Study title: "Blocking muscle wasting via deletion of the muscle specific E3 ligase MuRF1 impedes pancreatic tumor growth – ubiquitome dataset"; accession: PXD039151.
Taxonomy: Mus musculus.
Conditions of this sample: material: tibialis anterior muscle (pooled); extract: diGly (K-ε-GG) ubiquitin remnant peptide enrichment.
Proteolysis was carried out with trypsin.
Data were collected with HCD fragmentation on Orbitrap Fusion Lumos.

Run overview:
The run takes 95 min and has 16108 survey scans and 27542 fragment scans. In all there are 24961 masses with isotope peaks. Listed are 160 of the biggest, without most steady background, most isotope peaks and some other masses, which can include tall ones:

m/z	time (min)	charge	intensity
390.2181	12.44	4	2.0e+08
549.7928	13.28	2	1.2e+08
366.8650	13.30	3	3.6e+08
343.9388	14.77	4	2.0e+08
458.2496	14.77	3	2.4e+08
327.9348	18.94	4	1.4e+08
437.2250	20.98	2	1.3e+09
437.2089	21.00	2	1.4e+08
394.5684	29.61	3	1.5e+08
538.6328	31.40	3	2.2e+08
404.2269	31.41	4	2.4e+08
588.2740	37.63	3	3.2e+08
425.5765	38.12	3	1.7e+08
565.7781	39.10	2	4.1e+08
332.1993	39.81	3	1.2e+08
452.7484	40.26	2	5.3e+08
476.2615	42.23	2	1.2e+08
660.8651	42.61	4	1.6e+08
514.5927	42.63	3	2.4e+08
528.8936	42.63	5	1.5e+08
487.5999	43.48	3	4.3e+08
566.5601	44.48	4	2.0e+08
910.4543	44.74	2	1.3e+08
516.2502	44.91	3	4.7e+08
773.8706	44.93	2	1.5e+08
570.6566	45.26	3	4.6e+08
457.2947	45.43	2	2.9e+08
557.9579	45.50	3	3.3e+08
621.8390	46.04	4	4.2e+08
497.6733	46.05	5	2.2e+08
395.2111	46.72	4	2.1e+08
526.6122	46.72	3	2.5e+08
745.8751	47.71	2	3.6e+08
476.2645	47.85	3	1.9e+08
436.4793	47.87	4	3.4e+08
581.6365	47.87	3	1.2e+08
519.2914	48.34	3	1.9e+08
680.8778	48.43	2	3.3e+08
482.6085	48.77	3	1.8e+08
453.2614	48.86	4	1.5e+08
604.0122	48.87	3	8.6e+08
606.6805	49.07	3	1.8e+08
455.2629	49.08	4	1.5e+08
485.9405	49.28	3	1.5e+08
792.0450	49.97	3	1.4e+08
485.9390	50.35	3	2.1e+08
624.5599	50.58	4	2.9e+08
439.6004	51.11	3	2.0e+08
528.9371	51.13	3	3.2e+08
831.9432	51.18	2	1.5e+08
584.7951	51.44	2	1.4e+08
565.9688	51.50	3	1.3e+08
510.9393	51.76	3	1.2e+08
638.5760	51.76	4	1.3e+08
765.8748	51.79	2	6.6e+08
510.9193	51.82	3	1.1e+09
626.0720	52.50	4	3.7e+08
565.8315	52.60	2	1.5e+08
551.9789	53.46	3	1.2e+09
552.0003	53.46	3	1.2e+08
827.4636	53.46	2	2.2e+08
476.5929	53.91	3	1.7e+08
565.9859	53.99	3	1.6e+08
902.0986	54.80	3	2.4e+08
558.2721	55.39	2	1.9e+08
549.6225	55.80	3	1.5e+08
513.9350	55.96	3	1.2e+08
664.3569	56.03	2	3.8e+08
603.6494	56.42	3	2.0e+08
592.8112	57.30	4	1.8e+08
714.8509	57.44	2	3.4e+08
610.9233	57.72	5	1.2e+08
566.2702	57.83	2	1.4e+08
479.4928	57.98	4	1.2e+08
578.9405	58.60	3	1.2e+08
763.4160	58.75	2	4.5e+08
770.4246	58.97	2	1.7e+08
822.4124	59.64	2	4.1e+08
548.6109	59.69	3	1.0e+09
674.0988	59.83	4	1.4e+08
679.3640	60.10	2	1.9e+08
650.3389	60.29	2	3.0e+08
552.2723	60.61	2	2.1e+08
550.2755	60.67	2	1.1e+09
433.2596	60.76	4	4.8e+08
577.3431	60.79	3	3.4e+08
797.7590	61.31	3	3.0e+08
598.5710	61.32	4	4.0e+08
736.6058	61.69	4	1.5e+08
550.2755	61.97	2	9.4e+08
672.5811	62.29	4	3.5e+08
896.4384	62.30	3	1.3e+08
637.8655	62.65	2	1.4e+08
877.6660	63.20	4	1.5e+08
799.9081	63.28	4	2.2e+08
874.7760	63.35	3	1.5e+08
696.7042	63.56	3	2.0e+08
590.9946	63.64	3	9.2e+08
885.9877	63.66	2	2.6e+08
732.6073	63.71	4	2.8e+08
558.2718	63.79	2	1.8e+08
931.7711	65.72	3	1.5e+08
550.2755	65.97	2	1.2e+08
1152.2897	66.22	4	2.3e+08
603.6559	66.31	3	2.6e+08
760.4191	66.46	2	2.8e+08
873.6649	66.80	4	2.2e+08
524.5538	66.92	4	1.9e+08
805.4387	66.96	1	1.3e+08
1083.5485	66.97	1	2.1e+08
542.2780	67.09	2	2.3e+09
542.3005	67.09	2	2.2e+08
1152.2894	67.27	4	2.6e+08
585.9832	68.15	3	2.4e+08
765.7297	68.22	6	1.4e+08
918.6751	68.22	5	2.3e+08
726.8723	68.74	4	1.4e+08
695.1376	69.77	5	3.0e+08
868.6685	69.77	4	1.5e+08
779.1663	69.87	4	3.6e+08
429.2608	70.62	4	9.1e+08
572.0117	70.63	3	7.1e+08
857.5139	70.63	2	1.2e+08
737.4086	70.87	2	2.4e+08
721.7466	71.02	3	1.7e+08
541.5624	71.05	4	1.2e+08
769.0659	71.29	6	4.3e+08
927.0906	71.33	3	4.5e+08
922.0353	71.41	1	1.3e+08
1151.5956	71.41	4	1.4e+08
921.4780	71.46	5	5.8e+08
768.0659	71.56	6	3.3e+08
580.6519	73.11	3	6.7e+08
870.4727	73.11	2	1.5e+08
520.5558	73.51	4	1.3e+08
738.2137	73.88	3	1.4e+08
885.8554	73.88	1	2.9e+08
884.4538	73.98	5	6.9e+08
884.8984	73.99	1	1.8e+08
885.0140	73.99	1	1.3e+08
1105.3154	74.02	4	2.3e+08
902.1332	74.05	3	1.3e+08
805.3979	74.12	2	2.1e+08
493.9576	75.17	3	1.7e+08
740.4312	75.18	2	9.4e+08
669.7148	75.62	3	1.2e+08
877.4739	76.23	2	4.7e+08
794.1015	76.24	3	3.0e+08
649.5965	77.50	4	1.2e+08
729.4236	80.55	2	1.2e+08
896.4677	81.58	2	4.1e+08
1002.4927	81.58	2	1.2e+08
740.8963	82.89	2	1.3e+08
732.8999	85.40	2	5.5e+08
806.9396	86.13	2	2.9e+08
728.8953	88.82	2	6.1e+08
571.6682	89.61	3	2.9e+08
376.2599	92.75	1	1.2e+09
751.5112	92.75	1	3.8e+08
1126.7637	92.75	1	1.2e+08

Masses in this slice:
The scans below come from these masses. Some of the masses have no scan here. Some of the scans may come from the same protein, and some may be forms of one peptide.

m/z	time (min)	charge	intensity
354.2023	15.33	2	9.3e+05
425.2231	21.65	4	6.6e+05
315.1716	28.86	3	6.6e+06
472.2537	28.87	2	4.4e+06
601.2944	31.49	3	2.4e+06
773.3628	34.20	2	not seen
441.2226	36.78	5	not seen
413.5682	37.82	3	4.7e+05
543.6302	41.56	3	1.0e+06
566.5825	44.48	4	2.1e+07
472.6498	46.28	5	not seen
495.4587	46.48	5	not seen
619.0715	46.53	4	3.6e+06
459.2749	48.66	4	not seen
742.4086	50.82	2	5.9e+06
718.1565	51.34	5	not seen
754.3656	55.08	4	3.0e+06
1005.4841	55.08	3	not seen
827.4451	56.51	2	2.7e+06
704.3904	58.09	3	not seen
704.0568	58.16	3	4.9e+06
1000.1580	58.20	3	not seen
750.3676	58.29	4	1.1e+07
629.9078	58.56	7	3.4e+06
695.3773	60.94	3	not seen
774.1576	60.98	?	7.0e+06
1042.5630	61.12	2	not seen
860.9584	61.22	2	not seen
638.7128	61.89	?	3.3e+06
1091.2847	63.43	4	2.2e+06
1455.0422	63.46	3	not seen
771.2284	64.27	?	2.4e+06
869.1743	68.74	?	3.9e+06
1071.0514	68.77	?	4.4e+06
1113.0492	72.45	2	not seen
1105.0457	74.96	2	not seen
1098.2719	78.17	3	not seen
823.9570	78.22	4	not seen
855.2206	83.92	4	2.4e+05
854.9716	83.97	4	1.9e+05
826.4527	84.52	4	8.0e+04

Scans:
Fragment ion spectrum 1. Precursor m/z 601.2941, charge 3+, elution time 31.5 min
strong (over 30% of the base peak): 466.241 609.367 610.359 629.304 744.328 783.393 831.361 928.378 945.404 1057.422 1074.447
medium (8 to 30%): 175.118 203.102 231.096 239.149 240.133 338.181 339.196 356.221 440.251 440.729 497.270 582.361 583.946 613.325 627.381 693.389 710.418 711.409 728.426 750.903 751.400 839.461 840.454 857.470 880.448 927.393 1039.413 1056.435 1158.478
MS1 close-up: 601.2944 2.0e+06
Marked peaks: y1 175.118; internal TE-CO 203.102; internal TE 231.096; b2-H2O 239.149; b2-NH3 240.133; y2 338.181; b4-NH3 440.251; y3 466.241; b5-NH3 497.270; b6-H2O 609.367; b6-NH3 610.359; b6 627.381; y4 629.304; b7-H2O 710.418; b7-NH3 711.409; b7 728.426; y5 744.328; y6 831.361; b8-H2O 839.461; b8 857.470; y7-H2O 927.393; y7-NH3 928.378; y7 945.404; y8-H2O 1056.435; y8-NH3 1057.422; y8 1074.447; y9-NH3 1158.478
Proposed peptides:
1. QKVTGLTENSDYQYR - 99%
Source protein: Titin (Ttn, A2ASS6)

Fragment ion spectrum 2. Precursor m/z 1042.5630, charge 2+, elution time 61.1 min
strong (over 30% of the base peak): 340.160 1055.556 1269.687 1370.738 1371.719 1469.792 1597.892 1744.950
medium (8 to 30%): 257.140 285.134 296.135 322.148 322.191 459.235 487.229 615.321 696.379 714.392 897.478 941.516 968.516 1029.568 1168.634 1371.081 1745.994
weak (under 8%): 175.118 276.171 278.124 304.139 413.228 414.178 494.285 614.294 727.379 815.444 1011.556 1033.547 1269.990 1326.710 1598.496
Marked peaks: y1 175.118; internal HF-CO 257.140; internal FK 276.171; internal HF 285.134; b3-H2O 322.148; y2 322.191; b3 340.160; internal HFK 413.228; a4 459.235; b4 487.229; y4 614.294; b5 615.321; b6-H2O 696.379; b6 714.392; y5 727.379; b7 815.444; y7 897.478; y16(2+) 941.516; y8 968.516; b9-H2O 1011.556; b9 1029.568; precursor-H2O(2+) 1033.547; y9 1055.556; y10 1168.634; y11 1269.687; y12 1370.738; y13 1469.792; y14 1597.892; y15 1744.950
Proposed peptides:
1. TTHFKVTTISAGLIYEFR - 99%
Source protein: Titin (Ttn, A2ASS6)

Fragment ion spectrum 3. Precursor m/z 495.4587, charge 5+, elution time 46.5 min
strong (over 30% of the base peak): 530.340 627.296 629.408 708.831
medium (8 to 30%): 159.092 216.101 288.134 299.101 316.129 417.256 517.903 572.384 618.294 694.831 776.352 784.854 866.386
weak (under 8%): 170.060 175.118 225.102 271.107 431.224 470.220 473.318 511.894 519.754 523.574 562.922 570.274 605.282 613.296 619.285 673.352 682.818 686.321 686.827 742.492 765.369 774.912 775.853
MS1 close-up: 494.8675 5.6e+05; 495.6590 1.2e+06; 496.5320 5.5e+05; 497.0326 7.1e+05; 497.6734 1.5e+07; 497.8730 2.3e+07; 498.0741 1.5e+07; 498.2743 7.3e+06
Marked peaks: imm. W 159.092; y1 175.118; a2 288.134; b2 316.129; y2 417.256; b14(3+) 523.574; y3 530.340; y4 629.408; y5 742.492; b14-H2O(2+) 775.853; b14-NH3(2+) 776.352; b14(2+) 784.854; b15(2+) 866.386
Proposed peptides:
1. WEPPKYDGGSHVTNYIVLK(gg)R - 90%
Source protein: Titin (Ttn, A2ASS6)

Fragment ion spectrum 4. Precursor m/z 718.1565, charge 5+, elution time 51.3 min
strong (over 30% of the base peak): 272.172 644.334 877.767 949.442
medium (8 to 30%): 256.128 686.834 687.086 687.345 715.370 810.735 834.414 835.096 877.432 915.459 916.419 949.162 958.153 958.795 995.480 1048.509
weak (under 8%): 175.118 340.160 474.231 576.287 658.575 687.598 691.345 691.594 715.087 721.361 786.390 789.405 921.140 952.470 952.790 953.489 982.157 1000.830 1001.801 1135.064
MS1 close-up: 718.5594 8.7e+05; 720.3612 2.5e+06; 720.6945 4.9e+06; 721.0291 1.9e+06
Marked peaks: y1 175.118; y2 272.172; b3 340.160; y4 474.231; b5 576.287; y6 644.334; y7 715.370; b13(2+) 721.361; b20(3+) 810.735; b21(3+) 834.414; b22(3+) 877.432; b22(3+) M+1 877.767; b23(3+) 915.459; b24(3+) 958.153; b26(3+) 1000.830
Proposed peptides:
1. TTHHVVSGLRESHEYFFRVFAENQAGLSDPR - 90%
Source protein: Titin (Ttn, A2ASS6)

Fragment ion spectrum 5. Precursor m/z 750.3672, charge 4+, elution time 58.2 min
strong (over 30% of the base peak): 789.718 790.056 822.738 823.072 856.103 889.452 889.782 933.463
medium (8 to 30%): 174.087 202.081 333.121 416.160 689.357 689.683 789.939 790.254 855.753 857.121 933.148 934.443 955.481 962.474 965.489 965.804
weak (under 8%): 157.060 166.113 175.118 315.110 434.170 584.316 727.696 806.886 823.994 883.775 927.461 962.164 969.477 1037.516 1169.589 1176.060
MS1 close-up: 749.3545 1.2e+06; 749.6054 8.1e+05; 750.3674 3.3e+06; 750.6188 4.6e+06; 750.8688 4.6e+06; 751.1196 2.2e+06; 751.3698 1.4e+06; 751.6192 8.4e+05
Marked peaks: y2(2+) 166.113; a2 174.087; y1 175.118; b2 202.081; b3-H2O 315.110; b3 333.121; b4-H2O 416.160; b4 434.170; y9(2+) 584.316; y18(3+) 689.357; y19(3+) 727.696; y20(3+) 789.718; y20(3+) M+1 790.056; y14(2+) 806.886; y21(3+) 822.738; y21(3+) M+1 823.072; y22(3+) 855.753; y23(3+) 889.452; y23(3+) M+1 889.782; y17(2+) 955.481; y8-NH3 1037.516
Proposed peptides:
1. NSMTVVWDRPTVDGGSEINGYFLERR - 90%
Source protein: Titin (Ttn, A2ASS6)

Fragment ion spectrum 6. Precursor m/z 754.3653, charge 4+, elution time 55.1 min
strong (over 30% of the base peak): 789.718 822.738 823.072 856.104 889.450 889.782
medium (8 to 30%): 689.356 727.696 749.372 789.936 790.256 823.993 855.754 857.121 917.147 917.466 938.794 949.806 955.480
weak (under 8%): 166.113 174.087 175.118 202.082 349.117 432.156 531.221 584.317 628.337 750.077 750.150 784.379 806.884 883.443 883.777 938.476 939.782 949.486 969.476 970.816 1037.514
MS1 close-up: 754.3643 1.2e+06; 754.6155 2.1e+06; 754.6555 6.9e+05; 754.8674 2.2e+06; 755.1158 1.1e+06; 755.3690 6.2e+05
Relative to scan 5, the neutral mass is about 15.99 Da heavier. The peaks in common include scan 5's y14(2+), y17(2+), y18(3+), y19(3+), y20(3+), y21(3+), y22(3+) and y23(3+). Moved by the same mass: scan 5's b3 to 349.117.
Marked peaks: y2(2+) 166.113; a2 174.087; y1 175.118; b2 202.082; b3 349.117; b4-H2O 432.156; b5-H2O 531.221; y9(2+) 584.317; y18(3+) 689.356; y19(3+) 727.696; y13(2+) 749.372; y20(3+) 789.718; y14(2+) 806.884; y21(3+) 822.738; y21(3+) M+1 823.072; y22(3+) 855.754; y23(3+) 889.450; y23(3+) M+1 889.782; y24(3+) 938.476; y17(2+) 955.480; y8-NH3 1037.514
Proposed peptides:
1. NSM(ox)TVVWDRPTVDGGSEINGYFLERR - 99%
Source protein: Titin (Ttn, A2ASS6)

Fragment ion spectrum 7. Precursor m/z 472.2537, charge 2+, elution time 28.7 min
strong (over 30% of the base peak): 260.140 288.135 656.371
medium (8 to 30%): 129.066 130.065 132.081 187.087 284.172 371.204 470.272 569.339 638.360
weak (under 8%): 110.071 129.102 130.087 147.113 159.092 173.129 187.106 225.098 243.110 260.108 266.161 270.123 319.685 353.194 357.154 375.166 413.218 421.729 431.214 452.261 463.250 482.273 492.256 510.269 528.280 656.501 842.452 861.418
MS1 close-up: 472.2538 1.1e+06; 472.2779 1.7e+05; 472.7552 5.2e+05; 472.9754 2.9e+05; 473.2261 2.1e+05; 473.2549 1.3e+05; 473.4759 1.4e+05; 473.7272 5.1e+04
Marked peaks: imm. H 110.071; y1-H2O 129.102; y1-NH3 130.087; y1 147.113; imm. W 159.092; internal SV 187.106; internal SH 225.098; a2 260.140; y2-H2O 266.161; b2-H2O 270.123; y2 284.172; b2 288.135; y6-H2O(2+) 319.685; y3-H2O 353.194; b3-H2O 357.154; y3 371.204; b3 375.166; y7-NH3(2+) 413.218; y7(2+) 421.729; y4-H2O 452.261; precursor-H2O(2+) 463.250; y4 470.272; y5 569.339; y6-H2O 638.360; y6 656.371; y7 842.452
Proposed peptides:
1. TWSVVSHK - 99%
Source protein: Titin (Ttn, A2ASS6)

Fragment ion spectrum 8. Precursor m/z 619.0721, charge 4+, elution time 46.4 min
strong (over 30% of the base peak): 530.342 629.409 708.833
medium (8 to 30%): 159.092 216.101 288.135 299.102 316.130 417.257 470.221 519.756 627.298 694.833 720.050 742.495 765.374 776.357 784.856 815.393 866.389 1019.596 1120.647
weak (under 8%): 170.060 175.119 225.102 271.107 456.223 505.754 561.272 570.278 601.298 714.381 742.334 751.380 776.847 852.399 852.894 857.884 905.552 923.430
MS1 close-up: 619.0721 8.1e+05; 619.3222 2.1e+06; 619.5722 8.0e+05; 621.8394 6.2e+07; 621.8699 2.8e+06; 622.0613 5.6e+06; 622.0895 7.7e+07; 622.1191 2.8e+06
The same neutral mass as scan 3, at another charge and at about the same time. Recurring here: scan 3's b2, b14(2+), b15(2+), y1, y2, y3, y4 and y5.
Marked peaks: imm. W 159.092; y1 175.119; a2 288.135; b2 316.130; y2 417.257; y3 530.342; internal PPKYD 601.298; y4 629.409; y18(3+) 720.050; y5 742.495; b14-NH3(2+) 776.357; b14(2+) 784.856; b15-NH3(2+) 857.884; b15(2+) 866.389; y6 905.552; y7 1019.596; y8 1120.647
Proposed peptides:
1. WEPPKYDGGSHVTNYIVLK(gg)R - 90%
Source protein: Titin (Ttn, A2ASS6)

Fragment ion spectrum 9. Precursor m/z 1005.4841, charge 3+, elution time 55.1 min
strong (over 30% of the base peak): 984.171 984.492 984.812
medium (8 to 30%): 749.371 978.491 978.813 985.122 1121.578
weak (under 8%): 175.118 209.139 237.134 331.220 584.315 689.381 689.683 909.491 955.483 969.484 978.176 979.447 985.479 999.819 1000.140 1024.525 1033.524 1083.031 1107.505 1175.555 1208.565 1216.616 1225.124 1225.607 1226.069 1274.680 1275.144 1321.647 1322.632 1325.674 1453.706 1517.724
The same neutral mass as scan 6, in a different charge state and at about the same time. Recurring here: scan 6's y1, y9(2+) and y13(2+).
Marked peaks: y1 175.118; y2 331.220; y9(2+) 584.315; y13(2+) 749.371; precursor-NH3(3+) 999.819; y18-H2O(2+) 1024.525; y18(2+) 1033.524; y20-NH3(2+) 1175.555; b13-CH4SO 1453.706
Proposed peptides:
1. NSM(ox)TVVWDRPTVDGGSEINGYFLERR - 60%
Source protein: Titin (Ttn, A2ASS6), if the peptide is right

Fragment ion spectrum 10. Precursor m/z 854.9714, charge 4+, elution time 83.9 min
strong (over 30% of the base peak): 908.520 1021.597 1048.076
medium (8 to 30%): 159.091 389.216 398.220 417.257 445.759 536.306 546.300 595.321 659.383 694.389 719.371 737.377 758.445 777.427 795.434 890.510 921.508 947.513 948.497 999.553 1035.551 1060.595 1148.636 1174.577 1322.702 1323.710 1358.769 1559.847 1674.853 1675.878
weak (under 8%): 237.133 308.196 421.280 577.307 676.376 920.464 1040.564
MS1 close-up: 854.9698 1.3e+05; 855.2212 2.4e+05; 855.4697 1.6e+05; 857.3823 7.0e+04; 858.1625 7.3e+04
Marked peaks: imm. W 159.091; b2 237.133; internal PPL 308.196; b8-H2O(2+) 389.216; b8(2+) 398.220; y2 417.257; internal PPLI 421.280; b9-H2O(2+) 445.759; internal PPLID 536.306; y3 546.300; b6-H2O 577.307; b6 595.321; y4 659.383; b7-H2O 676.376; b7 694.389; y5 758.445; b8-H2O 777.427; b8 795.434; b9-H2O 890.510; b9 908.520; y6 921.508; y17(2+) 999.553; b10 1021.597; y7 1035.551; y18(2+) 1048.076; y8 1148.636; b12 1322.702; b12 M+1 1323.710; y10 1358.769; y13 1559.847; y14 1674.853
Proposed peptides:
1. HVSLGTVTLLWDPPLIDGGSPIINYVIEK(gg)R - 99%
Source protein: Titin (Ttn, A2ASS6)

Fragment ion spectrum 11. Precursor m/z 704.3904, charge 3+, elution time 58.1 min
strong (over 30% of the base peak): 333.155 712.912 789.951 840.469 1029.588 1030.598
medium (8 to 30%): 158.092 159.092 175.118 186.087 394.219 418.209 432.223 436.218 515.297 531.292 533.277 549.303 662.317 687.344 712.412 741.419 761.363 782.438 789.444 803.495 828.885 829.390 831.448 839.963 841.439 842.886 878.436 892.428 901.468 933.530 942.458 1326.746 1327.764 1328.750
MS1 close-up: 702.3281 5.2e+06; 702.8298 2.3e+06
Marked peaks: a2 158.092; b2 186.087; b3 333.155; b4 432.223; internal PGPPS 436.218; y8(2+) 515.297; b5 533.277; internal PGPPSI 549.303; b7 687.344; y12(2+) 712.412; y12(2+) M+1 712.912; internal PEVTK(gg)I 782.438; y14(2+) 789.444; y14(2+) M+1 789.951; y6 803.495; y15-NH3(2+) 831.448; y15(2+) 839.963; y15(2+) M+1 840.469; y8 1029.588; y8 M+1 1030.598; y11 1326.746
Proposed peptides:
1. NAFVTPGPPSIPEVTK(gg)ITK selected as M+1 - 65%
2. NAFVTPGPPSIPEVTKITK(gg) selected as M+1 - 25%
Localization is not certain.
Source protein: Titin (Ttn, A2ASS6)

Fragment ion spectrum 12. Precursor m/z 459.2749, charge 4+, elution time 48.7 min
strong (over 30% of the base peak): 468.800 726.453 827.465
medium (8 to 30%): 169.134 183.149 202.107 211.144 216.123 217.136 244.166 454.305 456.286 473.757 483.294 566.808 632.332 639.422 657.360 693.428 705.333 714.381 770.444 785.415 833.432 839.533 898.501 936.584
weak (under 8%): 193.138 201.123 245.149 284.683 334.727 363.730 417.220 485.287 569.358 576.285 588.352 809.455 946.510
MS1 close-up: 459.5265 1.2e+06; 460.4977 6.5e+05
Marked peaks: internal IP-CO 183.149; internal IS 201.123; internal IP 211.144; y2 244.166; y7(2+) 363.730; y4 454.305; internal LKVD 456.286; y9(2+) 468.800; internal PISGK 483.294; y17(3+) 588.352; y6 639.422; y7 726.453; b8 785.415; y8 839.533; b9 898.501; y9 936.584
Proposed peptides:
1. AGSNLKVDIPISGKPLPK - 90%
Source protein: Titin (Ttn, A2ASS6)

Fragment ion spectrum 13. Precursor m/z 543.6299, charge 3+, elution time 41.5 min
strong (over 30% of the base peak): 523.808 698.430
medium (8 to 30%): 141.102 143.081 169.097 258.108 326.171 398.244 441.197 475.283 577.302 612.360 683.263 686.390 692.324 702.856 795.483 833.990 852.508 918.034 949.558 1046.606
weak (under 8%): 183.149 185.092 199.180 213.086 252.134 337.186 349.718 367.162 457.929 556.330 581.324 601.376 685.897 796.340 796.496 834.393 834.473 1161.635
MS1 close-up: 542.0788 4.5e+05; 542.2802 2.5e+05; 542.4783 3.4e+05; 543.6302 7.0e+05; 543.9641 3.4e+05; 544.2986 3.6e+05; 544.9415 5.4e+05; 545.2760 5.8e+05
Marked peaks: internal PA-CO 141.102; b2 143.081; internal PA 169.097; internal DP-CO 185.092; internal DP 213.086; internal PPG 252.134; b3 258.108; internal DPI 326.171; y5(2+) 349.718; internal DPPG 367.162; y6(2+) 398.244; internal DPID 441.197; y12(3+) 457.929; y8(2+) 475.283; y9(2+) 523.808; y10(2+) 581.324; y4 601.376; y12(2+) 686.390; y5 698.430; y6 795.483; b9 834.393; y7 852.508; y8 949.558; y9 1046.606; y10 1161.635
Proposed peptides:
1. AADPIDPPGPPAK(gg)IR - 99%
Source protein: Titin (Ttn, A2ASS6)

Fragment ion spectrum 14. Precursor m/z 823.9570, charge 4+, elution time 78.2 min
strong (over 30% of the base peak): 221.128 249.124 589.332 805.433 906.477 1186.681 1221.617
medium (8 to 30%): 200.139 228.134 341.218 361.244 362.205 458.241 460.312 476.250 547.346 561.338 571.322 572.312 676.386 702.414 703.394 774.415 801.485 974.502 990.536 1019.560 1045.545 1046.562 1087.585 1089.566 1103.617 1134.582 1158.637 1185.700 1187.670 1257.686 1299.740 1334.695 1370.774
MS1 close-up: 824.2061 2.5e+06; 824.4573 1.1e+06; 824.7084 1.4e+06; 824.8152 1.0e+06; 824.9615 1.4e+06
Marked peaks: internal IN-CO 200.139; a2 221.128; internal IN 228.134; b2 249.124; internal INI 341.218; y3 361.244; b3 362.205; b4-H2O 458.241; y4 460.312; b4 476.250; y5 547.346; a5 561.338; b5-H2O 571.322; b5-NH3 572.312; b5 589.332; y6 676.386; b6 702.414; b7 801.485; y7 805.433; y8 906.477; y9 1019.560; y21-H2O(2+) 1045.545; y10 1134.582; b10 1185.700; y11 1221.617; y12 1334.695
Proposed peptides:
1. TFINIIVLDRPGPPTGPVAISDITEESVTLK - 99%
Source protein: Titin (Ttn, A2ASS6)

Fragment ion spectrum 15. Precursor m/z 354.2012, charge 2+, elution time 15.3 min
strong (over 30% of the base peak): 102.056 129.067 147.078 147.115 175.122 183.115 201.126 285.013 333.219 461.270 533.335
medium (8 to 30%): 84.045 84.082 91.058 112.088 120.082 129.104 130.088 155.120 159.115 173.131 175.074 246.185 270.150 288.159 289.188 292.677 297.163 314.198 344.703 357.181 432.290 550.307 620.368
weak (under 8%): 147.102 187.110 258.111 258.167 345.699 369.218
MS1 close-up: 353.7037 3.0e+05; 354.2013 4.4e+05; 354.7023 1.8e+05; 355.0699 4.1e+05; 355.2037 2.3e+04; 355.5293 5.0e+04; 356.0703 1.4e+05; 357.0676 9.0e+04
Marked peaks: imm. K-NH3 84.082; y1-H2O 129.104; y1-NH3 130.088; a2 147.078; y1 147.115; b2 175.074; y2 246.185; b3-H2O 258.111; y5-H2O(2+) 258.167; internal STV-H2O 270.150; internal STV 288.159; y3 333.219; precursor-NH3(2+) 345.699; b4-H2O 357.181; y4 432.290; y5 533.335; y6 620.368
Proposed peptides:
1. SSTVSVK - 99%
Source protein: Titin (Ttn, A2ASS6)

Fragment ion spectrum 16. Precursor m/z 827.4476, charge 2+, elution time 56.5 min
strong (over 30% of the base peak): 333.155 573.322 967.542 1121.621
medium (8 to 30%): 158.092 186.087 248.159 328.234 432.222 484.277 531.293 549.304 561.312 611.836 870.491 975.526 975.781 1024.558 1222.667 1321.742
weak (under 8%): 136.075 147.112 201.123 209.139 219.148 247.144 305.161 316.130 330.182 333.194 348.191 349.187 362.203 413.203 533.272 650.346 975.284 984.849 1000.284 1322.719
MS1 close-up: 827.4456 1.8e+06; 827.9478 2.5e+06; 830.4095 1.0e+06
Marked peaks: y1 147.112; a2 158.092; b2 186.087; internal VT 201.123; internal FV-CO 219.148; internal FV 247.144; y2 248.159; a3 305.161; b3-NH3 316.130; internal FVT-H2O 330.182; b3 333.155; internal FVT 348.191; internal PGPP 349.187; b4 432.222; y9(2+) 484.277; b5 533.272; internal PGPPSI 549.304; y11(2+) 561.312; y5 573.322; y12(2+) 611.836; y8 870.491; y9 967.542; y10 1024.558; y11 1121.621; y12 1222.667; y13 1321.742
Proposed peptides:
1. NAFVTPGPPSIPEVTK - 99%
Source protein: Titin (Ttn, A2ASS6)

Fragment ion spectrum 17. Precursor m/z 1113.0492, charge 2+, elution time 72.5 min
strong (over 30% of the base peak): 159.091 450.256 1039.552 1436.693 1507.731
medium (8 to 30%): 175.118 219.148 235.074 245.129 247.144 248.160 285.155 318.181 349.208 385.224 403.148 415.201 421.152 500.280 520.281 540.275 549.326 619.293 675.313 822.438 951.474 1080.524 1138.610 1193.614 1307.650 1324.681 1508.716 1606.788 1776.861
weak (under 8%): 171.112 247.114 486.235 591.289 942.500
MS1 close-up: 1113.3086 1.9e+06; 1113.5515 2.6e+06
Marked peaks: imm. W 159.091; internal VA 171.112; internal SM(ox) 235.074; y2 248.160; y3 349.208; b3 385.224; internal WSM(ox) 421.152; y4 450.256; y5 549.326; b5 619.293; y7 822.438; y8 951.474; y9 1080.524; y10 1193.614; y11 1307.650; y12 1436.693; y13 1507.731; y14 1606.788; y16-CH4SO 1776.861
Proposed peptides:
1. VVWSM(ox)VAENLEEC(cam)IVTTTK - 99%
Source protein: Titin (Ttn, A2ASS6)

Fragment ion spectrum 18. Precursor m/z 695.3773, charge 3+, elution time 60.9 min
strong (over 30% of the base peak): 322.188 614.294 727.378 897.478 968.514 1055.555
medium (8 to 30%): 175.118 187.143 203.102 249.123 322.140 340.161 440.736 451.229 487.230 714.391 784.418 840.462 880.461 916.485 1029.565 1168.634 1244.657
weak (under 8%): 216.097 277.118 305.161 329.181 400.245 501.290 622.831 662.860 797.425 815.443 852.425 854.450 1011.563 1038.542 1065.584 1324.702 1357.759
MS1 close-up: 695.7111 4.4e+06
Same neutral mass as scan 2, at another charge and at about the same time. The peaks in common include scan 2's y1, y2, y4, y5, y7, y8, y9 and y10.
Marked peaks: y1 175.118; b2 203.102; internal SAG 216.097; internal EF-CO 249.123; internal EF 277.118; y2-NH3 305.161; y2 322.188; internal ISAG 329.181; b3 340.161; y7-NH3(2+) 440.736; y3 451.229; b4 487.230; y4 614.294; b12(2+) 622.831; b6 714.391; y5 727.378; b7-H2O 797.425; b7 815.443; y6 840.462; y7-NH3 880.461; y7 897.478; b8 916.485; y8 968.514; b9-H2O 1011.563; b9 1029.565; y9-NH3 1038.542; y9 1055.555; y10 1168.634; b12 1244.657; b13 1357.759
Proposed peptides:
1. TTHFKVTTISAGLIYEFR - 99%
Source protein: Titin (Ttn, A2ASS6)

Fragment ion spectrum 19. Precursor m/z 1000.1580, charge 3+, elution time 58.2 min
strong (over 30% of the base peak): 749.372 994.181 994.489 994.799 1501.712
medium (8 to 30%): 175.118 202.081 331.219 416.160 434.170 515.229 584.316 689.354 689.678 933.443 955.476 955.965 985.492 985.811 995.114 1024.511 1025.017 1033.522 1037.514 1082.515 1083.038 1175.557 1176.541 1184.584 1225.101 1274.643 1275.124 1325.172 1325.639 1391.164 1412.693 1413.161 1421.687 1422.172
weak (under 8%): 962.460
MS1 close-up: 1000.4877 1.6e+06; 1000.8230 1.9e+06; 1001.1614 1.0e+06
Same neutral mass as scan 5, at another charge and at about the same time. The peaks in common include that scan's b2, b4, y1, y9(2+) and y17(2+).
Marked peaks: y1 175.118; b2 202.081; y2 331.219; b4-H2O 416.160; b4 434.170; b5-H2O 515.229; y9(2+) 584.316; y13(2+) 749.372; y17(2+) 955.476; precursor-NH3(3+) 994.489; y18-H2O(2+) 1024.511; y18-NH3(2+) 1025.017; y18(2+) 1033.522; y8-NH3 1037.514; y19-NH3(2+) 1082.515; y20-NH3(2+) 1175.557; y21-NH3(2+) 1225.101; y22-NH3(2+) 1274.643; y23-NH3(2+) 1325.172; b13 1501.712
Proposed peptides:
1. NSMTVVWDRPTVDGGSEINGYFLERR - 90%
Source protein: Titin (Ttn, A2ASS6)

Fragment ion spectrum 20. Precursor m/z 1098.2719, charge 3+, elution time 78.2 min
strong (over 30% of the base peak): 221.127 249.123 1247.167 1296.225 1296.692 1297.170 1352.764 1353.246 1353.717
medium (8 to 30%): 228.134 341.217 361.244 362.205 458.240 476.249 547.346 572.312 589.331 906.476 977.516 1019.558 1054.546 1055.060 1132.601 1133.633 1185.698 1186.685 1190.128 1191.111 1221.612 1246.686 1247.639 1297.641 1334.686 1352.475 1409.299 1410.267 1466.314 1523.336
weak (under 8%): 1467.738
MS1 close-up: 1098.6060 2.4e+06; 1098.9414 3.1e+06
The same neutral mass as scan 14, in a different charge state and at about the same time. Shared peaks include scan 14's b5, b10, y3, y5, y8, y9, y11 and y12.
Marked peaks: a2 221.127; internal IN 228.134; b2 249.123; internal INI 341.217; y3 361.244; b3 362.205; b4-H2O 458.240; b4 476.249; y5 547.346; b5-NH3 572.312; b5 589.331; y8 906.476; y19(2+) 977.516; y9 1019.558; y21(2+) 1054.546; y22(2+) 1132.601; b10 1185.698; y23(2+) 1190.128; y11 1221.612; y24(2+) 1246.686; y25(2+) 1296.225; y12 1334.686; y26(2+) 1352.764; y27(2+) 1409.299; y28(2+) 1466.314
Proposed peptides:
1. TFINIIVLDRPGPPTGPVAISDITEESVTLK - 99%
Source protein: Titin (Ttn, A2ASS6)

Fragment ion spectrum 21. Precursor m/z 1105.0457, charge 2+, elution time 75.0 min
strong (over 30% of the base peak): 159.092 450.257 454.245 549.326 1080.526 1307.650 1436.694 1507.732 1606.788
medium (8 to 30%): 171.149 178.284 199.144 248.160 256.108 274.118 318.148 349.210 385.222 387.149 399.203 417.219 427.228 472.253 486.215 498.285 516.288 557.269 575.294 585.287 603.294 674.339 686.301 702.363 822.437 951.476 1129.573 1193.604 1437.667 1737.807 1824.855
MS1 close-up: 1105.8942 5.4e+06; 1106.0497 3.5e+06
Relative to scan 17, the neutral mass is about 16.01 Da lighter. The peaks in common include scan 17's y7, y8, y9, y10, y11, y12, y13 and y14. Shifted by that mass: scan 17's b5 to 603.294.
Marked peaks: imm. W 159.092; a2 171.149; b2 199.144; y2 248.160; internal WS-H2O 256.108; internal WS 274.118; internal SMV 318.148; y3 349.210; b3 385.222; y4 450.257; b4-H2O 454.245; b4 472.253; internal ENLE 486.215; y5 549.326; b5-H2O 585.287; b5 603.294; b6 702.363; y7 822.437; y8 951.476; y9 1080.526; b10 1129.573; y10 1193.604; y11 1307.650; y12 1436.694; y13 1507.732; y14 1606.788; y15 1737.807; y16 1824.855
Proposed peptides:
1. VVWSMVAENLEEC(cam)IVTTTK - 99%
Source protein: Titin (Ttn, A2ASS6)

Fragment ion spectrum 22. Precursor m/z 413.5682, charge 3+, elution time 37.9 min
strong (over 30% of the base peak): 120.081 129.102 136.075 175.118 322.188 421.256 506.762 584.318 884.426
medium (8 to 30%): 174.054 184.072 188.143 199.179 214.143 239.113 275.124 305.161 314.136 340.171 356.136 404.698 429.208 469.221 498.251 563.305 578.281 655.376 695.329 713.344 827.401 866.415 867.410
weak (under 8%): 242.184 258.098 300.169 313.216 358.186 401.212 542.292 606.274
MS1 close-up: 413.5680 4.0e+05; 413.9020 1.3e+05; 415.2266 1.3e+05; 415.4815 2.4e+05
Marked peaks: imm. F 120.081; imm. Y 136.075; y1 175.118; a2 199.179; internal IK 242.184; internal KGN 300.169; y2-NH3 305.161; y2 322.188; b7-NH3(2+) 401.212; y3 421.256; internal KGNE 429.208; y8-NH3(2+) 498.251; y8(2+) 506.762; y9(2+) 563.305; y4 584.318; b6 655.376; y6 827.401; y7-H2O 866.415; y7-NH3 867.410; y7 884.426
Proposed peptides:
1. IIKGNEYVFR - 99%
Source protein: Titin (Ttn, A2ASS6)

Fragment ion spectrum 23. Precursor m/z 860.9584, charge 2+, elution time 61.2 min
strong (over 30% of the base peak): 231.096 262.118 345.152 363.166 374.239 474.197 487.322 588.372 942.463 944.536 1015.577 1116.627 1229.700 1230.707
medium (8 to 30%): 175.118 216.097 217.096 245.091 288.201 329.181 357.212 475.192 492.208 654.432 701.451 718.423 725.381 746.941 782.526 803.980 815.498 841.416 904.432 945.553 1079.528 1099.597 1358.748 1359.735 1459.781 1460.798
Marked peaks: internal NT 216.097; internal TE 231.096; b2-NH3 245.091; b2 262.118; internal NLT 329.181; b3-H2O 345.152; y3-NH3 357.212; b3 363.166; y3 374.239; b4-H2O 474.197; y4 487.322; b4 492.208; y5 588.372; y6 701.451; y7 815.498; y8 944.536; y9 1015.577; y10-NH3 1099.597; y10 1116.627; y11 1229.700; y11 M+1 1230.707; y12 1358.748; y13 1459.781
Proposed peptides:
1. FNTEITAENLTINLK - 99%
Source protein: Titin (Ttn, A2ASS6)

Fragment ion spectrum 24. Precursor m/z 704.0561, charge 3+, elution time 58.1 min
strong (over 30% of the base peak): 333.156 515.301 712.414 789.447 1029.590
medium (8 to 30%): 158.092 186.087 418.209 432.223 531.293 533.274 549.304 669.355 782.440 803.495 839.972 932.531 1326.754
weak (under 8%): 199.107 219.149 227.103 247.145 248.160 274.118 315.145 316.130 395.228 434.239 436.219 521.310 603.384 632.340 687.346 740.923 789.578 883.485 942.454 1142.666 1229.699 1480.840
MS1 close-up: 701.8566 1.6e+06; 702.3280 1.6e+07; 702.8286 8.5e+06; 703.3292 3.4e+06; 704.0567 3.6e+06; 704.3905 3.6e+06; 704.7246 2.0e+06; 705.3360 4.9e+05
Relative to scan 16, this peptide measures about 456.27 Da heavier. Recurring here: that scan's b2, b3, b4, b5 and y2. Moved by the same mass, divided by the ion's charge: scan 16's y1 to 603.384 (y4 here), y5 to 1029.590 (y8 here), y8 to 1326.754 (y11 here), y9(2+) to 712.414 (y12(2+) here), y10 to 1480.840 (y13 here).
Marked peaks: a2 158.092; b2 186.087; internal TP 199.107; internal FV-CO 219.149; internal PE 227.103; internal FV 247.145; y2 248.160; b3-H2O 315.145; b3-NH3 316.130; b3 333.156; internal PPSI 395.228; b4 432.223; internal PGPPS 436.219; y8(2+) 515.301; b5 533.274; internal PGPPSI 549.304; y4 603.384; internal PEVTK(gg) 669.355; b7 687.346; y12(2+) 712.414; y13(2+) 740.923; internal PEVTK(gg)I 782.440; y14(2+) 789.447; y6 803.495; y15(2+) 839.972; y7 932.531; y8 1029.590; y9 1142.666; y10 1229.699; y11 1326.754; y13 1480.840
Proposed peptides:
1. NAFVTPGPPSIPEVTK(gg)ITK - 98%
Source protein: Titin (Ttn, A2ASS6)

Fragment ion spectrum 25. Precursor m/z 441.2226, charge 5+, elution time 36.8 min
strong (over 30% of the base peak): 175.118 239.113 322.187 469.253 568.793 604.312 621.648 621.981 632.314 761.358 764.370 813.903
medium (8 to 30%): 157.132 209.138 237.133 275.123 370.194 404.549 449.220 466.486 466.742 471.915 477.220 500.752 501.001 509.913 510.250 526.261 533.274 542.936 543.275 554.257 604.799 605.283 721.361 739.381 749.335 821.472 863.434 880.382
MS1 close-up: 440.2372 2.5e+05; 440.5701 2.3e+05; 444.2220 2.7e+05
Marked peaks: y1 175.118; internal HV-CO 209.138; internal HV 237.133; b4(2+) 239.113; internal HH 275.123; y2 322.187; b9(2+) 466.742; y3 469.253; b4 477.220; y12(3+) 509.913; y12(3+) M+1 510.250; y13(3+) 542.936; y13(3+) M+1 543.275; y15(3+) 621.648; y15(3+) M+1 621.981; y4 632.314; b13(2+) 721.361; y5 761.358; y12(2+) 764.370; y13(2+) 813.903; y14(2+) 863.434
Proposed peptides:
1. TTHHVVSGLRESHEYFFR - 99%
Source protein: Titin (Ttn, A2ASS6)

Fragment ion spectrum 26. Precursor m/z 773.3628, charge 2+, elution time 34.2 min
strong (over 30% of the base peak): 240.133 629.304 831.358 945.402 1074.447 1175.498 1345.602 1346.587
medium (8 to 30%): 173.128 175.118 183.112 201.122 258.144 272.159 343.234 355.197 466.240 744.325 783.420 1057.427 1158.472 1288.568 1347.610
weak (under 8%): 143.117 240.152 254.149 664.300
Compared with scan 1, the neutral mass is about 256.15 Da lighter. Recurring here: that scan's y1, y3, y4, y5, y6, y7 and y8.
Marked peaks: a2 173.128; y1 175.118; b2-H2O 183.112; b2 201.122; b3-H2O 240.133; internal TGL-H2O 254.149; b3 258.144; internal TGL 272.159; y3 466.240; y4 629.304; y11-H2O(2+) 664.300; y5 744.325; y6 831.358; y7 945.402; y8-NH3 1057.427; y8 1074.447; y9-NH3 1158.472; y9 1175.498; y10 1288.568; y11 1345.602
Proposed peptides:
1. VTGLTENSDYQYR - 99%
Source protein: Titin (Ttn, A2ASS6)

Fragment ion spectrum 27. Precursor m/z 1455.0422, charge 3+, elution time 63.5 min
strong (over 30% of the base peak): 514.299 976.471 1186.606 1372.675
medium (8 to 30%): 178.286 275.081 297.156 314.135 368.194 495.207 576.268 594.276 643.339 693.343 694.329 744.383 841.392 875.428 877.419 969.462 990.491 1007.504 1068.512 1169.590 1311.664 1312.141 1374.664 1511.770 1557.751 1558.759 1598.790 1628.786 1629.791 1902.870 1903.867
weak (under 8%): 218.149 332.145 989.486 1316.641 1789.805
Marked peaks: y2 218.149; internal NC(cam) 275.081; internal PAQ 297.156; b3-H2O 314.135; b3 332.145; internal PGVN 368.194; b4 495.207; y5 514.299; b5-H2O 576.268; b5 594.276; y6 643.339; b6 693.343; y7 744.383; y8 875.428; y9 976.471; b9-H2O 989.486; b9-H2O M+1 990.491; b9 1007.504; y11-NH3 1169.590; y11 1186.606; y13 1372.675; y15 1557.751; y15 M+1 1558.759; y16 1628.786; y16 M+1 1629.791; y18 1902.870; y18 M+1 1903.867
Proposed peptides:
1. TTEYVVSNLKPGVNYYFQVSAVNC(cam)AGQGEPITMTEPAQAK selected as M+1 - 85%
Source protein: Titin (Ttn, A2ASS6)

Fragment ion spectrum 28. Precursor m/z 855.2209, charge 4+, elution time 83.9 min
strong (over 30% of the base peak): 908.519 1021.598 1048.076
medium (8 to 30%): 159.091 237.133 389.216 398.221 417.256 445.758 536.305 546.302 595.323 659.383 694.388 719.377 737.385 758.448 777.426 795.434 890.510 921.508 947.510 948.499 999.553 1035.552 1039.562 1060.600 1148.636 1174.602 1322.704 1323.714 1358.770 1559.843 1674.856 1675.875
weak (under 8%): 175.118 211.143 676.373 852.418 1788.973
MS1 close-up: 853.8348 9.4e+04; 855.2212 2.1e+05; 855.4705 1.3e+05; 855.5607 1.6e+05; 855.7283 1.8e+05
Marked peaks: imm. W 159.091; y1 175.118; internal PL 211.143; b2 237.133; b8-H2O(2+) 389.216; b8(2+) 398.221; y2 417.256; b9-H2O(2+) 445.758; internal PPLID 536.305; y3 546.302; b6 595.323; y4 659.383; b7-H2O 676.373; b7 694.388; y19(3+) 737.385; y5 758.448; b8-H2O 777.426; b8 795.434; b9-H2O 890.510; b9 908.519; y6 921.508; y17(2+) 999.553; b10 1021.598; y7 1035.552; y18-NH3(2+) 1039.562; y18(2+) 1048.076; y8 1148.636; b12 1322.704; b12 M+1 1323.714; y10 1358.770; y13 1559.843; y14 1674.856
Proposed peptides:
1. HVSLGTVTLLWDPPLIDGGSPIINYVIEK(gg)R selected as M+1 - 99%
Source protein: Titin (Ttn, A2ASS6)

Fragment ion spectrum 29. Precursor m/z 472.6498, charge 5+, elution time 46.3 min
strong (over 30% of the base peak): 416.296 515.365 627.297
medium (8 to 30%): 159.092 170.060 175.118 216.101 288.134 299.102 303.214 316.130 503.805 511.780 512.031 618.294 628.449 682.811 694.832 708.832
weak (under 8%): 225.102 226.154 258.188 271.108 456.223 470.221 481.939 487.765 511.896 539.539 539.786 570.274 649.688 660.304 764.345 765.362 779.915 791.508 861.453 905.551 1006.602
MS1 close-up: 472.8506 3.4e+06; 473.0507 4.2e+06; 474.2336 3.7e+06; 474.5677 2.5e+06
Compared with scan 3, this peptide measures about 114.04 Da lighter. Recurring here: that scan's b2 and y1. Moved by the same mass: scan 3's y2 to 303.214, y3 to 416.296, y4 to 515.365, y5 to 628.449.
Marked peaks: imm. W 159.092; y1 175.118; internal PK 226.154; y4(2+) 258.188; a2 288.134; y2 303.214; b2 316.130; y3 416.296; y13(3+) 481.939; y8(2+) 503.805; y4 515.365; y5 628.449; y17(3+) 649.688; y14(2+) 779.915; y6 791.508; y15(2+) 861.453; y7 905.551; y8 1006.602
Proposed peptides:
1. WEPPKYDGGSHVTNYIVLKR - 99%
Source protein: Titin (Ttn, A2ASS6)

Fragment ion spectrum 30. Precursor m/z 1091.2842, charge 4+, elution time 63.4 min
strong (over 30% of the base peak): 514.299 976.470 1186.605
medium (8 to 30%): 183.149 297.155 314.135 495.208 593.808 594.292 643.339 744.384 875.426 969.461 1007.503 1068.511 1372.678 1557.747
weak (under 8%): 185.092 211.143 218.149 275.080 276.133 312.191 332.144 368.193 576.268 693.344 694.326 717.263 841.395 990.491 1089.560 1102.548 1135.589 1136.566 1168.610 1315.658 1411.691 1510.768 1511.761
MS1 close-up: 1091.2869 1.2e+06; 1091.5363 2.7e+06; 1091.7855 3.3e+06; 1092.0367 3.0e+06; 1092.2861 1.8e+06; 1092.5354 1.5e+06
Marked peaks: internal PI-CO 183.149; b2-H2O 185.092; internal PI 211.143; y2 218.149; internal NC(cam) 275.080; internal FQ 276.133; internal PAQ 297.155; internal PIT 312.191; b3-H2O 314.135; b3 332.144; internal PGVN 368.193; b4 495.208; y5 514.299; b5-H2O 576.268; y11(2+) 593.808; y6 643.339; b6 693.344; y7 744.384; y8 875.426; y9 976.470; b9 1007.503; y10 1089.560; b10 1135.589; b20-H2O(2+) 1136.566; y11-H2O 1168.610; y11 1186.605; y12 1315.658; y13 1372.678; y15 1557.747
Proposed peptides:
1. TTEYVVSNLKPGVNYYFQVSAVNC(cam)AGQGEPITMTEPAQAK - 90%
Source protein: Titin (Ttn, A2ASS6)

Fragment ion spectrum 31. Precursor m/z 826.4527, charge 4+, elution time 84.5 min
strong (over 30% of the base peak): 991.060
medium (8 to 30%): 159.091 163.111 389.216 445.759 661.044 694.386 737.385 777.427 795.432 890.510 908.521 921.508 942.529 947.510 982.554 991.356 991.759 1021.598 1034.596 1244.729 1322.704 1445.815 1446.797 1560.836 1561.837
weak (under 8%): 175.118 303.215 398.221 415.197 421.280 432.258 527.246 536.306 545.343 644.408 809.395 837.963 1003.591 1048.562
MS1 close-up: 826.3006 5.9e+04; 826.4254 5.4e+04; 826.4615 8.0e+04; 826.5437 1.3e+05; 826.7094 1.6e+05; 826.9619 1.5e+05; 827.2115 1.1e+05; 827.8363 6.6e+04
Against scan 10, this peptide measures about 114.07 Da lighter. The peaks in common include that scan's b7, b8, b8(2+), b9, b10 and b12. Moved by the same mass, divided by the ion's charge: that scan's y17(2+) to 942.529, y18(2+) to 991.060.
Marked peaks: imm. W 159.091; y1 175.118; y2 303.215; b8-H2O(2+) 389.216; b8(2+) 398.221; internal LWD 415.197; internal PPLI 421.280; y3 432.258; b9-H2O(2+) 445.759; internal PPLID 536.306; y4 545.343; y5 644.408; y18(3+) 661.044; b7 694.386; b8-H2O 777.427; b8 795.432; b9-H2O 890.510; b9 908.521; y7 921.508; y17(2+) 942.529; y18-NH3(2+) 982.554; y18(2+) 991.060; b10-H2O 1003.591; b10 1021.598; y8 1034.596; y19(2+) 1048.562; y10 1244.729; b12 1322.704; y13 1445.815; y14 1560.836; y14 M+1 1561.837
Proposed peptides:
1. HVSLGTVTLLWDPPLIDGGSPIINYVIEKR - 90%
Source protein: Titin (Ttn, A2ASS6)

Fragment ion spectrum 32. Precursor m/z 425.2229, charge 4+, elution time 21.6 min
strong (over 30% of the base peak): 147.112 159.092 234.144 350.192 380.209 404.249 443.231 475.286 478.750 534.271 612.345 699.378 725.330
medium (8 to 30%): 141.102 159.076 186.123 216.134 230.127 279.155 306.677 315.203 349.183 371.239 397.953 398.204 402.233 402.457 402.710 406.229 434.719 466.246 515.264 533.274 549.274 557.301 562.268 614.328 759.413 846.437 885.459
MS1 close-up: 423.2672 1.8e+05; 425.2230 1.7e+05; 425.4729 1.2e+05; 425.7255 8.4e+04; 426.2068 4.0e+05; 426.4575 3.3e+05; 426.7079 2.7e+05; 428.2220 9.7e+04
Marked peaks: y1 147.112; imm. W 159.092; b2 186.123; y2-H2O 216.134; y2 234.144; y6(2+) 306.677; y7(2+) 350.192; b7-H2O(2+) 398.204; y4 404.249; y8-NH3(2+) 434.719; y8(2+) 443.231; y5 475.286; y9(2+) 478.750; y10-NH3(2+) 534.271; y6 612.345; b5 614.328; y7 699.378; y8 885.459
Proposed peptides:
1. KGK(gg)GEQAWSHAGISK - 65%
2. K(gg)GKGEQAWSHAGISK - 35%
Localization is not certain.
Source protein: Titin (Ttn, A2ASS6)

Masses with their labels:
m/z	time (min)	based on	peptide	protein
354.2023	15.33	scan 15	SSTVSVK	Ttn
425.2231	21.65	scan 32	KGK(gg)GEQAWSHAGISK (site uncertain)	Ttn
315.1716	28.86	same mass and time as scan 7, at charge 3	TWSVVSHK	Ttn
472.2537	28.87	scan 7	TWSVVSHK	Ttn
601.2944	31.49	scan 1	QKVTGLTENSDYQYR	Ttn
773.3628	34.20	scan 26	VTGLTENSDYQYR	Ttn
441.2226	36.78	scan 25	TTHHVVSGLRESHEYFFR	Ttn
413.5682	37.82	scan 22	IIKGNEYVFR	Ttn
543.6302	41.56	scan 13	AADPIDPPGPPAK(gg)IR	Ttn
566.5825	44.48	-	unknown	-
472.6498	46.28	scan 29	WEPPKYDGGSHVTNYIVLKR	Ttn
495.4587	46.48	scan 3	WEPPKYDGGSHVTNYIVLK(gg)R	Ttn
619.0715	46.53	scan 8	WEPPKYDGGSHVTNYIVLK(gg)R	Ttn
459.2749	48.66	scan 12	AGSNLKVDIPISGKPLPK	Ttn
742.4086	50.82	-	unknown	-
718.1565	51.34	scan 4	TTHHVVSGLRESHEYFFRVFAENQAGLSDPR	Ttn
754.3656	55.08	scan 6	NSM(ox)TVVWDRPTVDGGSEINGYFLERR	Ttn
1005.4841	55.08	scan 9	NSM(ox)TVVWDRPTVDGGSEINGYFLERR (uncertain)	Ttn, if the peptide is right
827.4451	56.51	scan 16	NAFVTPGPPSIPEVTK	Ttn
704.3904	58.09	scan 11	NAFVTPGPPSIPEVTK(gg)ITK selected as M+1 (site uncertain)	Ttn
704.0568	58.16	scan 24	NAFVTPGPPSIPEVTK(gg)ITK	Ttn
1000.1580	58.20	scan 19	NSMTVVWDRPTVDGGSEINGYFLERR	Ttn
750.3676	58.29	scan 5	NSMTVVWDRPTVDGGSEINGYFLERR	Ttn
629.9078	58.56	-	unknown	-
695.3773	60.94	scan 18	TTHFKVTTISAGLIYEFR	Ttn
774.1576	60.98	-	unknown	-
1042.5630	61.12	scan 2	TTHFKVTTISAGLIYEFR	Ttn
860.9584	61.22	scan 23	FNTEITAENLTINLK	Ttn
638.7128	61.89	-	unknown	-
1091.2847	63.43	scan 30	TTEYVVSNLKPGVNYYFQVSAVNC(cam)AGQGEPITMTEPAQAK	Ttn
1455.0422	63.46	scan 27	TTEYVVSNLKPGVNYYFQVSAVNC(cam)AGQGEPITMTEPAQAK selected as M+1	Ttn
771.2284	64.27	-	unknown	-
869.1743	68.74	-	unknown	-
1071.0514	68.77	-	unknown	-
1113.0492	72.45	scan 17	VVWSM(ox)VAENLEEC(cam)IVTTTK	Ttn
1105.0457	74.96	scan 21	VVWSMVAENLEEC(cam)IVTTTK	Ttn
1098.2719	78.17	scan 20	TFINIIVLDRPGPPTGPVAISDITEESVTLK	Ttn
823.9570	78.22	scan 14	TFINIIVLDRPGPPTGPVAISDITEESVTLK	Ttn
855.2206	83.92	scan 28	HVSLGTVTLLWDPPLIDGGSPIINYVIEK(gg)R selected as M+1	Ttn
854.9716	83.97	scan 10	HVSLGTVTLLWDPPLIDGGSPIINYVIEK(gg)R	Ttn
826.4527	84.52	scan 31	HVSLGTVTLLWDPPLIDGGSPIINYVIEKR	Ttn

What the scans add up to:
- Scans 1, 2, 3, 4, 5, 6, 7, 8, 10, 11, 12, 13, 14, 15, 16, 17, 18, 19, 20, 21, 22, 23, 24, 25, 26, 27, 28, 29, 30, 31 and 32: 20 peptides of Titin (Ttn, A2ASS6). These scans cover residues 28218-28248, 28279-28296, 28312-28326, 28349-28399, 28515-28532, 28800-28828, 28850-28894, 28914-28928, 28949-28963, 29013-29052, 29144-29150, 29165-29194, 29200-29207 and 29291-29305 of its 35213 residues. Scan 9 may belong here too.